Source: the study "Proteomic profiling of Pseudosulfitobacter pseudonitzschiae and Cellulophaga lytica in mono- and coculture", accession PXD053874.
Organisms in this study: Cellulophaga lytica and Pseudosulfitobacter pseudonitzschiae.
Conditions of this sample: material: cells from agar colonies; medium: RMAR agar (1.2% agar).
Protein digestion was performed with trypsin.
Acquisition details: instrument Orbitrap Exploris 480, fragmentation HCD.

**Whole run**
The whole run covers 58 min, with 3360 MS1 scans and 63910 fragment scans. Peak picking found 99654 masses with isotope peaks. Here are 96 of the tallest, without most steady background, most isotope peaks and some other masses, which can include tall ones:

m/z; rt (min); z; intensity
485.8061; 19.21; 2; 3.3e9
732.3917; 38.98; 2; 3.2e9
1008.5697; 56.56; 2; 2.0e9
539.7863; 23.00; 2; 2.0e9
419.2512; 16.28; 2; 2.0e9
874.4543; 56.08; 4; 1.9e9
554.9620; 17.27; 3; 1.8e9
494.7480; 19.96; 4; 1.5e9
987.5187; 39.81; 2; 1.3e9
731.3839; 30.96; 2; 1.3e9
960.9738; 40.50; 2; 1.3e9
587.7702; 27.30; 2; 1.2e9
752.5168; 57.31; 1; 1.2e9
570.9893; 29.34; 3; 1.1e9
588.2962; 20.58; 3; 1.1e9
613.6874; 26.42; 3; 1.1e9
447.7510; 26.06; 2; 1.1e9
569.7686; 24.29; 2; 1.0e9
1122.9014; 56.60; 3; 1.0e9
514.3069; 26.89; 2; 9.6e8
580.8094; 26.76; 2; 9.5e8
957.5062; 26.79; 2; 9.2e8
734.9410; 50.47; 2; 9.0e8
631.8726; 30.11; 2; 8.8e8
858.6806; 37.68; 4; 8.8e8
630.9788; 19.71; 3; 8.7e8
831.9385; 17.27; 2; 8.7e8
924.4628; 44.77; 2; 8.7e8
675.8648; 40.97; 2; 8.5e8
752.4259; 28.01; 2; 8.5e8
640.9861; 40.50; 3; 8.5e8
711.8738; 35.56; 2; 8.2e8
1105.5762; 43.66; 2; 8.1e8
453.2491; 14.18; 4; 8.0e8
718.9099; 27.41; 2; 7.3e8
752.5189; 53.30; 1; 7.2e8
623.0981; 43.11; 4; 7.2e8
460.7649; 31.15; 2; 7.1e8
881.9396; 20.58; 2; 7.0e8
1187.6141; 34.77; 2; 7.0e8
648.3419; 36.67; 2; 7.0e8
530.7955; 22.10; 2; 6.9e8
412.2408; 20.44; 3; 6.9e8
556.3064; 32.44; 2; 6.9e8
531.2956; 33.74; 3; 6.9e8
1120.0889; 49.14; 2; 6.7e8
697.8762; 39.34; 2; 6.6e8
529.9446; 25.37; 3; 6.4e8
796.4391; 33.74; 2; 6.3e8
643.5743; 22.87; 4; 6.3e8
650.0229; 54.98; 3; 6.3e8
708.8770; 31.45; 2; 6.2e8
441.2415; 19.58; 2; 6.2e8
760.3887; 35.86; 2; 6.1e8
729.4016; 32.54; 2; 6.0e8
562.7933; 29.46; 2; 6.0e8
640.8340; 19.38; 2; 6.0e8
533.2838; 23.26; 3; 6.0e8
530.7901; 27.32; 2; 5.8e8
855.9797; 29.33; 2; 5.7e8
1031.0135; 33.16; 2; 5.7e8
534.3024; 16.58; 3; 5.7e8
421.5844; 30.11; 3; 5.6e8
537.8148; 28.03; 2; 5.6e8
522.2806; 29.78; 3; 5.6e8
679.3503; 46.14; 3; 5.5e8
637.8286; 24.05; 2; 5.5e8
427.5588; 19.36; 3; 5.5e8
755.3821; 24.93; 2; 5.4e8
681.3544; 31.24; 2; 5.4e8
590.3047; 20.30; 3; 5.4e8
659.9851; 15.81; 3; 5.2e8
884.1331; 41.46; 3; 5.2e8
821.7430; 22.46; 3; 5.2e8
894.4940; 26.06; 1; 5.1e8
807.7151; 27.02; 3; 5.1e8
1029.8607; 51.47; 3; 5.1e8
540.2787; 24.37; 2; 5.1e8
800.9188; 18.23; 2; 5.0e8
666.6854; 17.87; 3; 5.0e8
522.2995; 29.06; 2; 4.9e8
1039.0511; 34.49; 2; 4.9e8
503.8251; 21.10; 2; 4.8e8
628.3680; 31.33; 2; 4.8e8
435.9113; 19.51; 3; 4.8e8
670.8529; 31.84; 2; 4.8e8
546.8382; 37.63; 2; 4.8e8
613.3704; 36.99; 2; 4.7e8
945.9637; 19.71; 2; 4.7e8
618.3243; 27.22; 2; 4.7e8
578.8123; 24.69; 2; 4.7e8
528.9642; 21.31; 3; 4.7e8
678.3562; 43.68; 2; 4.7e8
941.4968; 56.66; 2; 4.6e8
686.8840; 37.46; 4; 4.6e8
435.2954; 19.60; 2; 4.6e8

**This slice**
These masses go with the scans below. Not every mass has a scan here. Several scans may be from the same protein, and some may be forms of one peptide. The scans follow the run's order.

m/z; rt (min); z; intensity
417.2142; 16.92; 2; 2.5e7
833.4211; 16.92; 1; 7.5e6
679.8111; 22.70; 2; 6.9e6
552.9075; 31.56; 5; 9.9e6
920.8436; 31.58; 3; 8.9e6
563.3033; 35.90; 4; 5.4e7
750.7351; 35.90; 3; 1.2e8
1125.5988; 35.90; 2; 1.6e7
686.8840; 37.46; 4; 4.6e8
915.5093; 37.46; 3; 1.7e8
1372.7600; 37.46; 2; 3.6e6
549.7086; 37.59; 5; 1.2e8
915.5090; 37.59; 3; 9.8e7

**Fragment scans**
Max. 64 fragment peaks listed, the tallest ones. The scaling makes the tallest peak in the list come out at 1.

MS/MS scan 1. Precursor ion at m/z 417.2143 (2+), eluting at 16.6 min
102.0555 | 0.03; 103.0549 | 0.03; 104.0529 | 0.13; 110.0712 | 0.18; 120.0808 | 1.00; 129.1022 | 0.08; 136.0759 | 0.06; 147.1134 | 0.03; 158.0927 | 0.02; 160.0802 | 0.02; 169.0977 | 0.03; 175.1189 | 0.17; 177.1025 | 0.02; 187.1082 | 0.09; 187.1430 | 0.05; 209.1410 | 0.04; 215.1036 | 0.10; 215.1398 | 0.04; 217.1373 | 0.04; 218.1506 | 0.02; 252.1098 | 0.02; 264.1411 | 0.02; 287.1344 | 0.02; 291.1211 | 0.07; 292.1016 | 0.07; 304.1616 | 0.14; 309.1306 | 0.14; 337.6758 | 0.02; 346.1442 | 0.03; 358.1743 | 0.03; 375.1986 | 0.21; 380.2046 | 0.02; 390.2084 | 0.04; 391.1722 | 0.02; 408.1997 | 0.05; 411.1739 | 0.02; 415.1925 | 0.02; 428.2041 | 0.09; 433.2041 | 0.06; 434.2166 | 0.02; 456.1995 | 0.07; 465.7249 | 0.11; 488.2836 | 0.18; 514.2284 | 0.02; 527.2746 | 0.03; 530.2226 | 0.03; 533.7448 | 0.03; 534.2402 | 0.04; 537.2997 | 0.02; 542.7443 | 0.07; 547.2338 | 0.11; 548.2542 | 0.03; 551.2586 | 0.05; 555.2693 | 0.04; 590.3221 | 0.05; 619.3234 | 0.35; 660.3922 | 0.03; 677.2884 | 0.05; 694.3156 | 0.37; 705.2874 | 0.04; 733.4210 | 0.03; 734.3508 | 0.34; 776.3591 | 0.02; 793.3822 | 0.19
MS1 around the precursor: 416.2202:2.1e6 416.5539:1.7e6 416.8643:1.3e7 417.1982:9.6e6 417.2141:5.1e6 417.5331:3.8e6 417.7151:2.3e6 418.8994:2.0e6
Best hit: VDMIAER, probability 99%
Protein: Ferritin Dps family protein (Celly_2509, F0RI45)
Peaks accounted for: E immonium at 102.0555, M immonium at 104.0529, y1-NH3 at 158.0927, y1 at 175.1189, a2 at 187.1082, b2 at 215.1036, y2-NH3 at 287.1344, y2 at 304.1616, b3 at 346.1442, y3-NH3 at 358.1743, y3 at 375.1986, y4 at 488.2836, y5 at 619.3234, y6 at 734.3508
Likely co-fragmented peptide: FGNHVFNEER, 3+, precursor 416.86. Ions: y3 at 433.2041, b4 at 456.1995, b5 at 555.2693, y5 at 694.3156, y6 at 793.3822

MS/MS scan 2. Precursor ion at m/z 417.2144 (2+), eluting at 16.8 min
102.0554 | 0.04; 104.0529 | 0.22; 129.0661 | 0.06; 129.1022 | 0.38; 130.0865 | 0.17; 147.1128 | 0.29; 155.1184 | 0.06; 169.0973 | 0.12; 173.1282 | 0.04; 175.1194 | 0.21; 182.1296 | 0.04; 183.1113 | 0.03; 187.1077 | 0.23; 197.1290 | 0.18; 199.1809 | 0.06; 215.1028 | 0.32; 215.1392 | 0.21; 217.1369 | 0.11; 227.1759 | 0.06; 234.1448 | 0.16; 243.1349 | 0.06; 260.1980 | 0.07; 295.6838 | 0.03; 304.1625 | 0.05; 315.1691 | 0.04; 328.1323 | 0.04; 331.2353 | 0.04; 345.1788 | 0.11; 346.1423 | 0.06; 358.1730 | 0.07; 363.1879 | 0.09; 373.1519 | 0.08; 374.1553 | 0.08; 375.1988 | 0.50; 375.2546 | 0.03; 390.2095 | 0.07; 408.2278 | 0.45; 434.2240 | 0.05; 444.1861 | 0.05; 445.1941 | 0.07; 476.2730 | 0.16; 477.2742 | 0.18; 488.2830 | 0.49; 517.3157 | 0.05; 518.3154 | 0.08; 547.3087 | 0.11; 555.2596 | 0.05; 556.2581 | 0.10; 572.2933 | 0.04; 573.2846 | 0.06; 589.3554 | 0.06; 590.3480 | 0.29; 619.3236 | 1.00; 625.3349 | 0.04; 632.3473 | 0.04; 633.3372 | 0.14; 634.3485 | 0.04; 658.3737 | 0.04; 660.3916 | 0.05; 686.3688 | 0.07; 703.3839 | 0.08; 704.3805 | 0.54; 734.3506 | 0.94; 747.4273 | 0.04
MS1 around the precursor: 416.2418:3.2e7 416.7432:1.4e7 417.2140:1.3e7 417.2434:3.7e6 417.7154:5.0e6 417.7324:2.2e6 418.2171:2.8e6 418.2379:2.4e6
Same precursor as scan 1 and at about the same time. Shared peaks include scan 1's b2, b3, y1, y2, y3, y4, y5 and y6.
Best hit: VDMIAER, probability 99%
Protein: Ferritin Dps family protein (Celly_2509, F0RI45)
Peaks accounted for: E immonium at 102.0554, M immonium at 104.0529, y1 at 175.1194, a2 at 187.1077, b2 at 215.1028, y2 at 304.1625, b3-H2O at 328.1323, b3 at 346.1423, y3-NH3 at 358.1730, y3 at 375.1988, y4 at 488.2830, y5 at 619.3236, y6 at 734.3506

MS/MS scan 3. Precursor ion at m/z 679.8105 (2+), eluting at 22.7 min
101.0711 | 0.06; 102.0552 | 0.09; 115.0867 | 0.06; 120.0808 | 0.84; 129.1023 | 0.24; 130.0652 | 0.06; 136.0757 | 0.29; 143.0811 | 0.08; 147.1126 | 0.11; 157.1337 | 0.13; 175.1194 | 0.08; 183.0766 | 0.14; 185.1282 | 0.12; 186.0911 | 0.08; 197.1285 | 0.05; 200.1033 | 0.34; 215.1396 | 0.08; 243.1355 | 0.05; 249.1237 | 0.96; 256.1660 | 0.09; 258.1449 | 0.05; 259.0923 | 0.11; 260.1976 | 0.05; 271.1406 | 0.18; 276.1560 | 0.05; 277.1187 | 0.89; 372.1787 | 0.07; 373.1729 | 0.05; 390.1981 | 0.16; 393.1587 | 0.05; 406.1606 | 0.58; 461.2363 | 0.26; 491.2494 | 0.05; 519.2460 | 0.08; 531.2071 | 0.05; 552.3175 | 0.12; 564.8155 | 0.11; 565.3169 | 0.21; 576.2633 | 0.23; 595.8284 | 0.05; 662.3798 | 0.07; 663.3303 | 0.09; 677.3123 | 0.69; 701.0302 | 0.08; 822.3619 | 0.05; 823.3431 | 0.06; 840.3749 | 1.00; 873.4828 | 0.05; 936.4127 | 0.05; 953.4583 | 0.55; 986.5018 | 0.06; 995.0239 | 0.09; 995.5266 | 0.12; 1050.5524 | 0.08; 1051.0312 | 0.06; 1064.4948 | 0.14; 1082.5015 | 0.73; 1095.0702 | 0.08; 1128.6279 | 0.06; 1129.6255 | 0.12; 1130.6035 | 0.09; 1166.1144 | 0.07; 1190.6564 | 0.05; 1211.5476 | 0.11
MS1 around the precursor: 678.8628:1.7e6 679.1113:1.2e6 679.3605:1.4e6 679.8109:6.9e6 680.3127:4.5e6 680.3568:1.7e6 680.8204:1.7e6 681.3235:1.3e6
Best hit: FEELYTDANEK, probability 99%
Protein: Ferritin Dps family protein (Celly_2509, F0RI45)
Peaks accounted for: E immonium at 102.0552, F immonium at 120.0808, y1-H2O at 129.1023, Y immonium at 136.0757, y1 at 147.1126, internal-EL-CO at 215.1396, internal-EL at 243.1355, a2 at 249.1237, y2-H2O at 258.1449, internal-EE at 259.0923, y2 at 276.1560, b2 at 277.1187, internal-EEL at 372.1787, y3-NH3 at 373.1729, y3 at 390.1981, b3 at 406.1606, y4 at 461.2363, a4 at 491.2494, b4 at 519.2460, y5 at 576.2633, y6 at 677.3123, y7-H2O at 822.3619, y7-NH3 at 823.3431, y7 at 840.3749, y8 at 953.4583, y9-H2O at 1064.4948, y9 at 1082.5015, y10 at 1211.5476

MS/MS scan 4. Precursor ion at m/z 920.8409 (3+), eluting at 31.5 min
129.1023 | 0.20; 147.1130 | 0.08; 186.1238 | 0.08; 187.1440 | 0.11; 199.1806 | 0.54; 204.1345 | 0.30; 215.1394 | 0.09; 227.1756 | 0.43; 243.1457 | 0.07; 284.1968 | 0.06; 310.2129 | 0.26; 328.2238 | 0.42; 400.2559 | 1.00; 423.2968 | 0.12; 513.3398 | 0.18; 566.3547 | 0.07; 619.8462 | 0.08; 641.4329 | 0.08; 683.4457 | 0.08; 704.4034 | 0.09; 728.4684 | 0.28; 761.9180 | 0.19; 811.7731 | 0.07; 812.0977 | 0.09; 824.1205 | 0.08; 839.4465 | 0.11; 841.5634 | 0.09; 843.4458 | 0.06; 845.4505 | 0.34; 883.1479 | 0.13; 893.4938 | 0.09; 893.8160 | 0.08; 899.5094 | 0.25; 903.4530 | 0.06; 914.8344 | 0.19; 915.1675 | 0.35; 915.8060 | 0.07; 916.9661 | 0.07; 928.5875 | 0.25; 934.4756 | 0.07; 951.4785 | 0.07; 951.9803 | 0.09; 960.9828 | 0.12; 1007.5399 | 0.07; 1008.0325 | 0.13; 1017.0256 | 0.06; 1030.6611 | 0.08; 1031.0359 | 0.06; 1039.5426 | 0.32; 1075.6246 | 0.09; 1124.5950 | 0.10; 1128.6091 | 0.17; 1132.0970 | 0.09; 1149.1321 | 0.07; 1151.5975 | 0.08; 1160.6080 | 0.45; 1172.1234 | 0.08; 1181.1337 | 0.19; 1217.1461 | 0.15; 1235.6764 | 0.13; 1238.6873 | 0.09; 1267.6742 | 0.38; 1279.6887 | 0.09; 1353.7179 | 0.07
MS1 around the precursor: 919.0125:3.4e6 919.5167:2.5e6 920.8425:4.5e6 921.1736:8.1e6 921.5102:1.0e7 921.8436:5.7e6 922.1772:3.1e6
Best hit: ILTLGGKPLHTFEDYM[+15.9949]SISKLPVGK, probability 99%
Protein: Ferritin Dps family protein (Celly_2509, F0RI45)
Peaks accounted for: y1-H2O at 129.1023, y1 at 147.1130, y2-H2O at 186.1238, internal-LT-CO at 187.1440, a2 at 199.1806, y2 at 204.1345, internal-LT at 215.1394, b2 at 227.1756, internal-GGK at 243.1457, b3-H2O at 310.2129, b3 at 328.2238, y4 at 400.2559, b4-H2O at 423.2968, y5 at 513.3398, b11^2 at 566.3547, y11^2 at 619.8462, y6 at 641.4329, b7 at 683.4457, b13^2 at 704.4034, y7 at 728.4684, b14^2 at 761.9180, y22^3 at 811.7731, y8 at 841.5634, b15^2 at 843.4458, y23^3 at 845.4505, y24^3 at 883.1479, precursor-CH4SO^3 at 899.5094, precursor-H2O^3 at 914.8344, precursor-NH3^3 at 915.1675, b16^2 at 916.9661, y9 at 928.5875, y16^2 at 934.4756, b17-H2O^2 at 951.4785, b17-NH3^2 at 951.9803, y18-CH4SO^2 at 1007.5399, b18-H2O^2 at 1008.0325, b18^2 at 1017.0256, y18-NH3^2 at 1031.0359, y18^2 at 1039.5426, y10 at 1075.6246, b20^2 at 1124.5950, y21-CH4SO^2 at 1128.6091, y20^2 at 1132.0970, y21-H2O^2 at 1151.5975, y21^2 at 1160.6080, b21-H2O^2 at 1172.1234, b21^2 at 1181.1337, y22^2 at 1217.1461, y23-CH4SO^2 at 1235.6764, y11 at 1238.6873, y23^2 at 1267.6742, y12 at 1353.7179

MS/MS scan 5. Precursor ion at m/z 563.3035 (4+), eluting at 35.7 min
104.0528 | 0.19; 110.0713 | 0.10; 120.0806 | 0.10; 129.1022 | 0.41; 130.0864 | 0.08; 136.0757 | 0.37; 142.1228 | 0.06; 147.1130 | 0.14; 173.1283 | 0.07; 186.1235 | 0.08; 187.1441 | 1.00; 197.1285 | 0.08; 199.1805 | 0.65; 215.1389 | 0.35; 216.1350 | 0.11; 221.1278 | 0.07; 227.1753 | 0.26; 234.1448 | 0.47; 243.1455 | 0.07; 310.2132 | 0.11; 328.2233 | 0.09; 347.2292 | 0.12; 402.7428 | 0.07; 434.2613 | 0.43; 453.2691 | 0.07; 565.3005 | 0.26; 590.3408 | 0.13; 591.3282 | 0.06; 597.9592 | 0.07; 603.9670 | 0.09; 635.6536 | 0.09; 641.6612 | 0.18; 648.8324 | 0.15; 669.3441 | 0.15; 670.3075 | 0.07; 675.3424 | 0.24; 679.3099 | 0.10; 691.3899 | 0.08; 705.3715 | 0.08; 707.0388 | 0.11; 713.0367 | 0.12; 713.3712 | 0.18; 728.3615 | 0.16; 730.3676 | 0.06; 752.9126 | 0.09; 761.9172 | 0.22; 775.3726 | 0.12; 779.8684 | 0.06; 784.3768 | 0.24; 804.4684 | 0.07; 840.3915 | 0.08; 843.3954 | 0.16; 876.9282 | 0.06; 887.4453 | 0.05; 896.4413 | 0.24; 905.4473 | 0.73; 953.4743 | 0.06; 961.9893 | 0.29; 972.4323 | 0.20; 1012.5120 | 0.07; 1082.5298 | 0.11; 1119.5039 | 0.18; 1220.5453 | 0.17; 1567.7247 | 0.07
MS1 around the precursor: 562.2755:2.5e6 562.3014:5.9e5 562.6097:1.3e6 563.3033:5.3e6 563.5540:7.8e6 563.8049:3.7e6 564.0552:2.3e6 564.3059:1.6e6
Relative to scan 4, the neutral mass is about 510.32 Da lighter. The peaks in common include that scan's b2, b3, b14^2 and y1. Shifted by that mass, divided by the ion's charge: scan 4's y10 to 565.3005 (y5 here), y11 to 728.3615 (y6 here), y12 to 843.3954 (y7 here), y16^2 to 679.3099 (y11^2 here), y18^2 to 784.3768 (y13^2 here).
Best hit: ILTLGGKPLHTFEDYMSISK, probability 99%
Protein: Ferritin Dps family protein (Celly_2509, F0RI45)
Peaks accounted for: M immonium at 104.0528, H immonium at 110.0713, F immonium at 120.0806, y1-H2O at 129.1022, y1-NH3 at 130.0864, Y immonium at 136.0757, y1 at 147.1130, internal-GK at 186.1235, internal-LT-CO at 187.1441, internal-LT-H2O at 197.1285, a2 at 199.1805, internal-LT at 215.1389, y2-H2O at 216.1350, b2 at 227.1753, y2 at 234.1448, internal-GGK at 243.1455, b3-H2O at 310.2132, b3 at 328.2233, y3 at 347.2292, y4 at 434.2613, y5 at 565.3005, y16^3 at 603.9670, y17^3 at 641.6612, y11-H2O^2 at 670.3075, y18^3 at 675.3424, y11^2 at 679.3099, y19^3 at 713.0367, y19^3 13C at 713.3712, y6 at 728.3615, b14-H2O^2 at 752.9126, b14^2 at 761.9172, y13-H2O^2 at 775.3726, y13^2 at 784.3768, y7 at 843.3954, y15^2 at 876.9282, y16-H2O^2 at 896.4413, y16^2 at 905.4473, y17-NH3^2 at 953.4743, y17^2 at 961.9893, y8 at 972.4323, y18^2 at 1012.5120, y9 at 1119.5039, y10 at 1220.5453

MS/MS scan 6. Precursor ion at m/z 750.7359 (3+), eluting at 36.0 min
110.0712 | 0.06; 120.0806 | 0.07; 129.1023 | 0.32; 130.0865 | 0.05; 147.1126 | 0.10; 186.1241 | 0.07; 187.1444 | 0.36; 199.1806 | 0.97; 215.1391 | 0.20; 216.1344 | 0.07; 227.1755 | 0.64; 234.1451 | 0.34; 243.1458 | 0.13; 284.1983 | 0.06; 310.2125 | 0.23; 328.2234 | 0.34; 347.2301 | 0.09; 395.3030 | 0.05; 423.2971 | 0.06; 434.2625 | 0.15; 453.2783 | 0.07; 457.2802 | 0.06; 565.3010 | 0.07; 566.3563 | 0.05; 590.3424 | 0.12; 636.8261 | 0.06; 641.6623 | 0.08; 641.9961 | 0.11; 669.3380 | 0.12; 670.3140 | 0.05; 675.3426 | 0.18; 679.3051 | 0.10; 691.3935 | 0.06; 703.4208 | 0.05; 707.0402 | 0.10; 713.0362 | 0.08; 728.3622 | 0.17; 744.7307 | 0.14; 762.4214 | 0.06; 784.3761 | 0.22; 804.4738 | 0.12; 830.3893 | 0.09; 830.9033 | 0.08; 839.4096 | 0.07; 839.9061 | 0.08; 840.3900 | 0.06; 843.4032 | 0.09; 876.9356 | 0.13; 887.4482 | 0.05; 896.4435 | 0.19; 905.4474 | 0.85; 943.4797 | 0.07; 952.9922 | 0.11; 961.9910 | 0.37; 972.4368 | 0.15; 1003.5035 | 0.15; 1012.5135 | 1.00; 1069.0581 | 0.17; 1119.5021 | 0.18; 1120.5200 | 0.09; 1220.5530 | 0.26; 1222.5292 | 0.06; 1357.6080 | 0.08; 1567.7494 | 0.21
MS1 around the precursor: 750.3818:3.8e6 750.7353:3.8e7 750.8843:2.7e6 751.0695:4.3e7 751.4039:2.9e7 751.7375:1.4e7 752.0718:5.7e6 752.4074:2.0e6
Same neutral mass as scan 5, in a different charge state and at about the same time. Shared peaks include that scan's y13^2, y15^2, y16^2, y17^2, y17^3, y18^2, y18^3 and y19^3.
Best hit: ILTLGGKPLHTFEDYMSISK, probability 99%
Protein: Ferritin Dps family protein (Celly_2509, F0RI45)
Peaks accounted for: H immonium at 110.0712, F immonium at 120.0806, y1-H2O at 129.1023, y1-NH3 at 130.0865, y1 at 147.1126, internal-GK at 186.1241, internal-LT-CO at 187.1444, a2 at 199.1806, internal-LT at 215.1391, y2-H2O at 216.1344, b2 at 227.1755, y2 at 234.1451, internal-GGK at 243.1458, b3-H2O at 310.2125, b3 at 328.2234, y3 at 347.2301, b4-H2O at 423.2971, y4 at 434.2625, y5 at 565.3010, b11^2 at 566.3563, y17^3 at 641.6623, y17^3 13C at 641.9961, y18^3 at 675.3426, y11^2 at 679.3051, y19^3 at 713.0362, y6 at 728.3622, precursor-H2O^3 at 744.7307, y13^2 at 784.3761, y14-H2O^2 at 839.4096, y14-NH3^2 at 839.9061, y7 at 843.4032, y15^2 at 876.9356, y16-H2O^2 at 896.4435, y16^2 at 905.4474, b17-H2O^2 at 943.4797, y17-H2O^2 at 952.9922, y17^2 at 961.9910, y8 at 972.4368, y18-H2O^2 at 1003.5035, y18^2 at 1012.5135, y19^2 at 1069.0581, y9 at 1119.5021, y10 at 1220.5530, y11 at 1357.6080, y13 at 1567.7494

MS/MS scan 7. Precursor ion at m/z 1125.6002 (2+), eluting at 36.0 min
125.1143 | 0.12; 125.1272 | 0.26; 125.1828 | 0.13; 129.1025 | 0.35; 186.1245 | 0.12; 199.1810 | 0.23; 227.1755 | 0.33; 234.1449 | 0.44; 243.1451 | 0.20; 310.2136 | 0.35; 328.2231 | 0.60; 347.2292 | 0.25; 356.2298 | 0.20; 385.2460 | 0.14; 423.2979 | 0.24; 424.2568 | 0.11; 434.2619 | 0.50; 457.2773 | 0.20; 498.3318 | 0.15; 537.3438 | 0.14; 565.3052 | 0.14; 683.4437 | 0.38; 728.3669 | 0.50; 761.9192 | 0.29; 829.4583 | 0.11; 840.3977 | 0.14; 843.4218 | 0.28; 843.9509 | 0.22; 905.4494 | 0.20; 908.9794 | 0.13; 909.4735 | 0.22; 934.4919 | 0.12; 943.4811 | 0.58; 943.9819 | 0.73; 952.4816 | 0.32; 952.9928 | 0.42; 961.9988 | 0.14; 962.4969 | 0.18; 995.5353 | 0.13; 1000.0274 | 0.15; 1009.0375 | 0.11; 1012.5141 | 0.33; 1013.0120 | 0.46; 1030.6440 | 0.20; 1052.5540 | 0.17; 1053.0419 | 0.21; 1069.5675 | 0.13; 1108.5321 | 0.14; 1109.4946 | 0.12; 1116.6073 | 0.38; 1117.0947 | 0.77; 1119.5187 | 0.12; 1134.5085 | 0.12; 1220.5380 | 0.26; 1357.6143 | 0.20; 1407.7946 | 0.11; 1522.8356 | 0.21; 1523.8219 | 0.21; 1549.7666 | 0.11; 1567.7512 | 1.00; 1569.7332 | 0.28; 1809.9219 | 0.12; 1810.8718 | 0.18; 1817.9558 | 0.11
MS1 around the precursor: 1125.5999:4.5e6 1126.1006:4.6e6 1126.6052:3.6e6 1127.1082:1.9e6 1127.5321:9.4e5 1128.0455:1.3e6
The same neutral mass as scan 6, at another charge and at about the same time. Recurring here: that scan's y6, y9, y10, y11, y13, y16^2, y17^2 and y18^2.
Best hit: ILTLGGKPLHTFEDYMSISK, probability 99%
Protein: Ferritin Dps family protein (Celly_2509, F0RI45)
Peaks accounted for: y1-H2O at 129.1025, internal-GK at 186.1245, a2 at 199.1810, b2 at 227.1755, y2 at 234.1449, internal-GGK at 243.1451, b3-H2O at 310.2136, b3 at 328.2231, y3 at 347.2292, internal-LGGK at 356.2298, internal-LTLG at 385.2460, b4-H2O at 423.2979, y4 at 434.2619, b5 at 498.3318, b6-H2O at 537.3438, y5 at 565.3052, b7 at 683.4437, y6 at 728.3669, b14^2 at 761.9192, y16^2 at 905.4494, b16^2 at 908.9794, b16^2 13C at 909.4735, b17-H2O^2 at 943.4811, b17-NH3^2 at 943.9819, b17^2 at 952.4816, y17-H2O^2 at 952.9928, y17^2 at 961.9988, y17^2 13C at 962.4969, b18-H2O^2 at 1000.0274, b18^2 at 1009.0375, y18^2 at 1012.5141, y18^2 13C at 1013.0120, b10 at 1030.6440, b19^2 at 1052.5540, precursor-H2O^2 at 1116.6073, precursor-NH3^2 at 1117.0947, y9 at 1119.5187, y10 at 1220.5380, y11 at 1357.6143, b13 at 1407.7946, b14 at 1522.8356, y13 at 1567.7512

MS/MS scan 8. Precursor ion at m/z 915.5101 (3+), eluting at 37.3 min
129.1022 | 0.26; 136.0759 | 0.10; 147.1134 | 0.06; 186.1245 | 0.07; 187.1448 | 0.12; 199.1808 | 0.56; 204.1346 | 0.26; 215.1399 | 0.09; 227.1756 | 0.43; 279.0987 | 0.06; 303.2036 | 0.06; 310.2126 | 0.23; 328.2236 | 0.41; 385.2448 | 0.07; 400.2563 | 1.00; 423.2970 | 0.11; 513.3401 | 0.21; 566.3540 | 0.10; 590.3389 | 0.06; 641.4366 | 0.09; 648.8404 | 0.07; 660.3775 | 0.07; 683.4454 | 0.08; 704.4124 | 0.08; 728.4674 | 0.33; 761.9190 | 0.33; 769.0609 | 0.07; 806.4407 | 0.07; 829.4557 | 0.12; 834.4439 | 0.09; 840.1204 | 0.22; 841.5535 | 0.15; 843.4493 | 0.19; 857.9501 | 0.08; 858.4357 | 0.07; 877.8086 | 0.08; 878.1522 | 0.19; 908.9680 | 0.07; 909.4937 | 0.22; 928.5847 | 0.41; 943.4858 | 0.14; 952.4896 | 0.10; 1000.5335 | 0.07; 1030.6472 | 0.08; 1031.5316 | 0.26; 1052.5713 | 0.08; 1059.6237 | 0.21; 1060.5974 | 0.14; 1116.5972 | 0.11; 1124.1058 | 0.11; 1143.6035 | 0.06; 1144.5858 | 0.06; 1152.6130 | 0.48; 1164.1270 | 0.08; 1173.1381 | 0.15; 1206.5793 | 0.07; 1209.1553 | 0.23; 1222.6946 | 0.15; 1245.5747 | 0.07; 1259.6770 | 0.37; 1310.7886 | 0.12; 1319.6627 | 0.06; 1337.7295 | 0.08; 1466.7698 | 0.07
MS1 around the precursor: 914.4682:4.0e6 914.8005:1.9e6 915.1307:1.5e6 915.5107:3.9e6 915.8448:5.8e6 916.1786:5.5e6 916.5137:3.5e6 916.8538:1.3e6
Compared with scan 4, the neutral mass is about 15.99 Da lighter. Recurring here: scan 4's y1, y2, y4, y5, y6, y7, y8 and y9. Moved by the same mass, divided by the ion's charge: that scan's b16^2 to 908.9680, b20^2 to 1116.5972, b21^2 to 1173.1381, y10 to 1059.6237, y11 to 1222.6946.
Best hit: ILTLGGKPLHTFEDYMSISKLPVGK, probability 99%
Protein: Ferritin Dps family protein (Celly_2509, F0RI45)
Peaks accounted for: y1-H2O at 129.1022, Y immonium at 136.0759, y1 at 147.1134, y2-H2O at 186.1245, internal-LT-CO at 187.1448, a2 at 199.1808, y2 at 204.1346, internal-LT at 215.1399, b2 at 227.1756, internal-DY at 279.0987, y3 at 303.2036, b3-H2O at 310.2126, b3 at 328.2236, internal-LTLG at 385.2448, y4 at 400.2563, b4-H2O at 423.2970, y5 at 513.3401, b11^2 at 566.3540, y6 at 641.4366, b7 at 683.4454, b13^2 at 704.4124, y7 at 728.4674, b14^2 at 761.9190, y22^3 at 806.4407, b15-H2O^2 at 834.4439, y23^3 at 840.1204, y8 at 841.5535, b15^2 at 843.4493, y15^2 at 857.9501, b16^2 at 908.9680, precursor-H2O^3 at 909.4937, y9 at 928.5847, b17-H2O^2 at 943.4858, b17^2 at 952.4896, b10 at 1030.6472, y18^2 at 1031.5316, y10 at 1059.6237, b20^2 at 1116.5972, y20^2 at 1124.1058, y21-H2O^2 at 1143.6035, y21^2 at 1152.6130, b21-H2O^2 at 1164.1270, b21^2 at 1173.1381, y22^2 at 1209.1553, y11 at 1222.6946, y23^2 at 1259.6770, y12 at 1337.7295, y13 at 1466.7698

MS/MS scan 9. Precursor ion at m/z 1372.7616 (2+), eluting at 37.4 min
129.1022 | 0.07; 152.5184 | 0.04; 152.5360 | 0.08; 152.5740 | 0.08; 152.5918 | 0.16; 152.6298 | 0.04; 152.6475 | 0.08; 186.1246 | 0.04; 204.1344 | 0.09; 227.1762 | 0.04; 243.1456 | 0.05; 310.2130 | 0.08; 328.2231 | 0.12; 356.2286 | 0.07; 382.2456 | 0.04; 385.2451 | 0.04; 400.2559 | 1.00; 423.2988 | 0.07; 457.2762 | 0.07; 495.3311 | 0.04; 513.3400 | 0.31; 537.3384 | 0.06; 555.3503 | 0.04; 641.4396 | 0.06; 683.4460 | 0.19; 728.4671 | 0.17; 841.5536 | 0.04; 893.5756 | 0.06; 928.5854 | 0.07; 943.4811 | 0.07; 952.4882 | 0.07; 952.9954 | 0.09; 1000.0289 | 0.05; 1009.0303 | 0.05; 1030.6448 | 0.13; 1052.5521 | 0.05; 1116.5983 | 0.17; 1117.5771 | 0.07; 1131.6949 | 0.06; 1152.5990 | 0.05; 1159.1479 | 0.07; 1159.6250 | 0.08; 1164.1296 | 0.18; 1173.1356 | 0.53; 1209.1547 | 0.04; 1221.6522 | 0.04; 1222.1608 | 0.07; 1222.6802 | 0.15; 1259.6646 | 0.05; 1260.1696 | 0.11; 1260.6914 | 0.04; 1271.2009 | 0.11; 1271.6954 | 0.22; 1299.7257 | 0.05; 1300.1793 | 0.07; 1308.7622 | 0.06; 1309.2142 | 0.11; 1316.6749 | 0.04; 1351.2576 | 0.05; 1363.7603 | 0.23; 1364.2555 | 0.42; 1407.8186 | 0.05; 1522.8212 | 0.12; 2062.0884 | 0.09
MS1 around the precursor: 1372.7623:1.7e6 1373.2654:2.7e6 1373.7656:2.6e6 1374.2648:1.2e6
Same neutral mass as scan 8, in a different charge state and at about the same time. Shared peaks include that scan's y6, y7, y8, y9, y11, y21^2, y22^2 and y23^2.
Best hit: ILTLGGKPLHTFEDYMSISKLPVGK, probability 99%
Protein: Ferritin Dps family protein (Celly_2509, F0RI45)
Peaks accounted for: y1-H2O at 129.1022, y2-H2O at 186.1246, y2 at 204.1344, b2 at 227.1762, internal-GGK at 243.1456, b3-H2O at 310.2130, b3 at 328.2231, internal-LGGK at 356.2286, y4-H2O at 382.2456, internal-LTLG at 385.2451, y4 at 400.2559, b4-H2O at 423.2988, y5 at 513.3400, b6-H2O at 537.3384, b6 at 555.3503, y6 at 641.4396, b7 at 683.4460, y7 at 728.4671, y8 at 841.5536, b9 at 893.5756, y9 at 928.5854, b17-H2O^2 at 943.4811, b17^2 at 952.4882, b17^2 13C at 952.9954, b18-H2O^2 at 1000.0289, b18^2 at 1009.0303, b10 at 1030.6448, b19^2 at 1052.5521, b20^2 at 1116.5983, b11 at 1131.6949, y21^2 at 1152.5990, b21-H2O^2 at 1164.1296, b21^2 at 1173.1356, y22^2 at 1209.1547, b22^2 at 1221.6522, b22^2 13C at 1222.1608, y11 at 1222.6802, y23^2 at 1259.6646, y23^2 13C at 1260.1696, b23^2 at 1271.2009, b23^2 13C at 1271.6954, b24^2 at 1299.7257, precursor-H2O^2 at 1363.7603, precursor-NH3^2 at 1364.2555, b13 at 1407.8186, b14 at 1522.8212, y18 at 2062.0884

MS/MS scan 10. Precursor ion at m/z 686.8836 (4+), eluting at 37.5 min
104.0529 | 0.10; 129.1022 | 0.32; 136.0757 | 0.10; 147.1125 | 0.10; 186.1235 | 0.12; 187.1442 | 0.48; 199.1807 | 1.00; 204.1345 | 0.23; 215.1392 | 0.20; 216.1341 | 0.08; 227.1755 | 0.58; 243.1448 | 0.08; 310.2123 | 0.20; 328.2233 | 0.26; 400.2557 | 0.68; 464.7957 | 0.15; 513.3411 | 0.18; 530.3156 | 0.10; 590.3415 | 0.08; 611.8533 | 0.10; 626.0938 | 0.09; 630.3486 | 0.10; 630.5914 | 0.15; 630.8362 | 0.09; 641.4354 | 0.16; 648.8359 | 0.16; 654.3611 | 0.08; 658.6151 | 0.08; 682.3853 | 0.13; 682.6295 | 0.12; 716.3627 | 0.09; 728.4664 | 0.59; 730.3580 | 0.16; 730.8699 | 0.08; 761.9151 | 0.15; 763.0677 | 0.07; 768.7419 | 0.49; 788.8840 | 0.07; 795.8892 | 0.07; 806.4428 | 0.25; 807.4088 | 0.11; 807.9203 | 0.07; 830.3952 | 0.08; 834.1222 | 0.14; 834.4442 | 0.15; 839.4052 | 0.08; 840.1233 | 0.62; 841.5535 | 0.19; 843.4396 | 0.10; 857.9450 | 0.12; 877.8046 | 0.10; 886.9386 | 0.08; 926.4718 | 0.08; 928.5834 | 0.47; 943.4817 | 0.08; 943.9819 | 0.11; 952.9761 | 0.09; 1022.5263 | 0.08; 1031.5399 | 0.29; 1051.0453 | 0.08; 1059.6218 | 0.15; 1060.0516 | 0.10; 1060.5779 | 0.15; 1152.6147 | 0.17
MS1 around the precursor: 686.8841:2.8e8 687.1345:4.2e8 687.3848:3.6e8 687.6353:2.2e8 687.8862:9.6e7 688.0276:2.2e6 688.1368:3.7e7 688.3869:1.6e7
Same neutral mass as scan 8, at another charge and at about the same time. The peaks in common include scan 8's y8, y9, y10, y15^2, y18^2, y21^2, y22^3 and y23^3.
Best hit: ILTLGGKPLHTFEDYMSISKLPVGK, probability 99%
Protein: Ferritin Dps family protein (Celly_2509, F0RI45)
Peaks accounted for: M immonium at 104.0529, y1-H2O at 129.1022, Y immonium at 136.0757, y1 at 147.1125, y2-H2O at 186.1235, internal-LT-CO at 187.1442, a2 at 199.1807, y2 at 204.1345, internal-LT at 215.1392, internal-SK at 216.1341, b2 at 227.1755, internal-GGK at 243.1448, b3-H2O at 310.2123, b3 at 328.2233, y4 at 400.2557, y9^2 at 464.7957, y5 at 513.3411, y10^2 at 530.3156, y11^2 at 611.8533, y6 at 641.4354, y24^4 at 658.6151, precursor-H2O^4 at 682.3853, precursor-NH3^4 at 682.6295, y7 at 728.4664, b14^2 at 761.9151, y21^3 at 768.7419, y22^3 at 806.4428, y14^2 at 807.4088, b15-H2O^2 at 834.4442, y23^3 at 840.1233, y8 at 841.5535, b15^2 at 843.4396, y15^2 at 857.9450, y24^3 at 877.8046, y16^2 at 926.4718, y9 at 928.5834, b17-H2O^2 at 943.4817, b17-NH3^2 at 943.9819, y18-H2O^2 at 1022.5263, y18^2 at 1031.5399, y10 at 1059.6218, y21^2 at 1152.6147

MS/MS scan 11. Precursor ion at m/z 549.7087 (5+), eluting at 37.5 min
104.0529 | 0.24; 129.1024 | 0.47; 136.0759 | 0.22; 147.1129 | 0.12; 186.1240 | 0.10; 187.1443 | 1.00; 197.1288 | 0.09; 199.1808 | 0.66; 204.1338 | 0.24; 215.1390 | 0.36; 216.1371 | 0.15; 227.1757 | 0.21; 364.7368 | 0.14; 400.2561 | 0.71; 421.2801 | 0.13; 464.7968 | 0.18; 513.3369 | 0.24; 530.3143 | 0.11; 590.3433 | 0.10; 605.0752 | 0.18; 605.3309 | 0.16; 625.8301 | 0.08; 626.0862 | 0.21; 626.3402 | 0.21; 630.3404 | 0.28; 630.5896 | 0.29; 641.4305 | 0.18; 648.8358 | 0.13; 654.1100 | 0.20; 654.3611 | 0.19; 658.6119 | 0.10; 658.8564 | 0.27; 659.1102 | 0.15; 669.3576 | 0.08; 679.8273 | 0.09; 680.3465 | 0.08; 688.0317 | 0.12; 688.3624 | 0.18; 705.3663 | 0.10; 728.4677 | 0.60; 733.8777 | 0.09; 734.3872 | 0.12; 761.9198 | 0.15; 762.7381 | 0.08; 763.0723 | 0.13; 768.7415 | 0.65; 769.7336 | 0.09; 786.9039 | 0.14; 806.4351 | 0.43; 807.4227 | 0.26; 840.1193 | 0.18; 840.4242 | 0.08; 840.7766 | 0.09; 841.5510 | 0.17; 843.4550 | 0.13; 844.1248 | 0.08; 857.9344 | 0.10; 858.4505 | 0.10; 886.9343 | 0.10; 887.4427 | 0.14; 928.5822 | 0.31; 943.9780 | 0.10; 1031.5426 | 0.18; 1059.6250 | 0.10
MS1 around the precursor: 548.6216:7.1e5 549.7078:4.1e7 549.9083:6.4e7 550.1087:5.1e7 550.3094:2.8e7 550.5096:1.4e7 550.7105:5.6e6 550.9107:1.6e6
Same neutral mass as scan 8, at another charge and at about the same time. The peaks in common include that scan's y7, y8, y9, y10, y15^2, y18^2, y22^3 and y23^3.
Best hit: ILTLGGKPLHTFEDYMSISKLPVGK, probability 99%
Protein: Ferritin Dps family protein (Celly_2509, F0RI45)
Peaks accounted for: M immonium at 104.0529, y1-H2O at 129.1024, Y immonium at 136.0759, y1 at 147.1129, y2-H2O at 186.1240, internal-LT-CO at 187.1443, internal-PV at 197.1288, a2 at 199.1808, y2 at 204.1338, internal-LT at 215.1390, b2 at 227.1757, y7^2 at 364.7368, y4 at 400.2561, y8^2 at 421.2801, y9^2 at 464.7968, y5 at 513.3369, y10^2 at 530.3143, y6 at 641.4305, y12^2 at 669.3576, y18^3 at 688.0317, y18^3 13C at 688.3624, y7 at 728.4677, y13^2 at 733.8777, b14^2 at 761.9198, y21^3 at 768.7415, y22^3 at 806.4351, y14^2 at 807.4227, y23^3 at 840.1193, y8 at 841.5510, b15^2 at 843.4550, y15^2 at 857.9344, y9 at 928.5822, b17-NH3^2 at 943.9780, y18^2 at 1031.5426, y10 at 1059.6250

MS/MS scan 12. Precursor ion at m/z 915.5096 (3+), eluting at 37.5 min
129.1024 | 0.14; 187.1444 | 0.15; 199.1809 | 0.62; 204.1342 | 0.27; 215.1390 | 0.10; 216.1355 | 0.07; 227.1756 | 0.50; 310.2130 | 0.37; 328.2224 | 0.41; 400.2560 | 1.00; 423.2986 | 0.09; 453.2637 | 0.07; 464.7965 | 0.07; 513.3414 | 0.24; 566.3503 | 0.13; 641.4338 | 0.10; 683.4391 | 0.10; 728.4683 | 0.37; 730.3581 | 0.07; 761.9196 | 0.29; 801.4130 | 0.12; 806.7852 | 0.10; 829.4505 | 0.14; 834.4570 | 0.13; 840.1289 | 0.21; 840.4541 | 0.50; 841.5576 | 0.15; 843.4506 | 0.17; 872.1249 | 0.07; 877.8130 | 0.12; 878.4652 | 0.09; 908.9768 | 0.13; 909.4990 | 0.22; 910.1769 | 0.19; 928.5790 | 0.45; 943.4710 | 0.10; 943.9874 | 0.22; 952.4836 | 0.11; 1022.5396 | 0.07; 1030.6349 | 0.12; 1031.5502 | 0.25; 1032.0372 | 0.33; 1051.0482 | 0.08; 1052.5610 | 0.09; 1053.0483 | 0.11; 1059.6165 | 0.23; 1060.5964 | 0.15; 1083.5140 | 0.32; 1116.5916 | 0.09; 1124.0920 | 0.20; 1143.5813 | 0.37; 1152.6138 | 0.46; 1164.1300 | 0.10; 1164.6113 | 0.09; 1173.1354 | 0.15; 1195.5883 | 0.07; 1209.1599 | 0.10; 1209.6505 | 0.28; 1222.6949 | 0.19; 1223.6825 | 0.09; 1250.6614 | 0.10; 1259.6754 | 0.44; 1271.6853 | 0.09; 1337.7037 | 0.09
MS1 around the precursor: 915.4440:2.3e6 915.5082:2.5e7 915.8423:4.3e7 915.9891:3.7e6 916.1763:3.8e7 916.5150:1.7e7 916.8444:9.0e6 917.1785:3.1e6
Same neutral mass as scan 11, at another charge and at about the same time. Shared peaks include scan 11's y5, y6, y7, y8, y9, y9^2, y10 and y18^2.
Best hit: ILTLGGKPLHTFEDYMSISKLPVGK, probability 99%
Protein: Ferritin Dps family protein (Celly_2509, F0RI45)
Peaks accounted for: y1-H2O at 129.1024, internal-LT-CO at 187.1444, a2 at 199.1809, y2 at 204.1342, internal-LT at 215.1390, internal-SK at 216.1355, b2 at 227.1756, b3-H2O at 310.2130, b3 at 328.2224, y4 at 400.2560, b4-H2O at 423.2986, y9^2 at 464.7965, y5 at 513.3414, b11^2 at 566.3503, y6 at 641.4338, b7 at 683.4391, y7 at 728.4683, b14^2 at 761.9196, b15-H2O^2 at 834.4570, y8 at 841.5576, b15^2 at 843.4506, y24^3 at 877.8130, b16^2 at 908.9768, precursor-H2O^3 at 909.4990, y9 at 928.5790, b17-H2O^2 at 943.4710, b17-NH3^2 at 943.9874, b17^2 at 952.4836, y18-H2O^2 at 1022.5396, b10 at 1030.6349, y18^2 at 1031.5502, b19^2 at 1052.5610, y10 at 1059.6165, b20^2 at 1116.5916, y20^2 at 1124.0920, y21-H2O^2 at 1143.5813, y21^2 at 1152.6138, b21-H2O^2 at 1164.1300, b21-NH3^2 at 1164.6113, b21^2 at 1173.1354, y22^2 at 1209.1599, y11 at 1222.6949, y23-H2O^2 at 1250.6614, y23^2 at 1259.6754, y12 at 1337.7037

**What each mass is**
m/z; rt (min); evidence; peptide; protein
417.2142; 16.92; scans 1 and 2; VDMIAER; Ferritin Dps family protein (F0RI45)
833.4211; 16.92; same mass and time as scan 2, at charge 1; VDMIAER; Ferritin Dps family protein (F0RI45)
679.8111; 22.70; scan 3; FEELYTDANEK; Ferritin Dps family protein (F0RI45)
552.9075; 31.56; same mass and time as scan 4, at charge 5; ILTLGGKPLHTFEDYM[+15.9949]SISKLPVGK; Ferritin Dps family protein (F0RI45)
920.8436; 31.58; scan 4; ILTLGGKPLHTFEDYM[+15.9949]SISKLPVGK; Ferritin Dps family protein (F0RI45)
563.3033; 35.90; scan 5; ILTLGGKPLHTFEDYMSISK; Ferritin Dps family protein (F0RI45)
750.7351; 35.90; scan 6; ILTLGGKPLHTFEDYMSISK; Ferritin Dps family protein (F0RI45)
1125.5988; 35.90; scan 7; ILTLGGKPLHTFEDYMSISK; Ferritin Dps family protein (F0RI45)
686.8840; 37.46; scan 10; ILTLGGKPLHTFEDYMSISKLPVGK; Ferritin Dps family protein (F0RI45)
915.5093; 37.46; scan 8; ILTLGGKPLHTFEDYMSISKLPVGK; Ferritin Dps family protein (F0RI45)
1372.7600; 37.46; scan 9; ILTLGGKPLHTFEDYMSISKLPVGK; Ferritin Dps family protein (F0RI45)
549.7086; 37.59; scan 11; ILTLGGKPLHTFEDYMSISKLPVGK; Ferritin Dps family protein (F0RI45)
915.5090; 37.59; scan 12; ILTLGGKPLHTFEDYMSISKLPVGK; Ferritin Dps family protein (F0RI45)

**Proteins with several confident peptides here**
- Scans 1, 2, 3, 4, 5, 6, 7, 8, 9, 10, 11 and 12: 4 peptides of Ferritin Dps family protein (Celly_2509, F0RI45). These scans cover residues 53-95 of its 157 residues.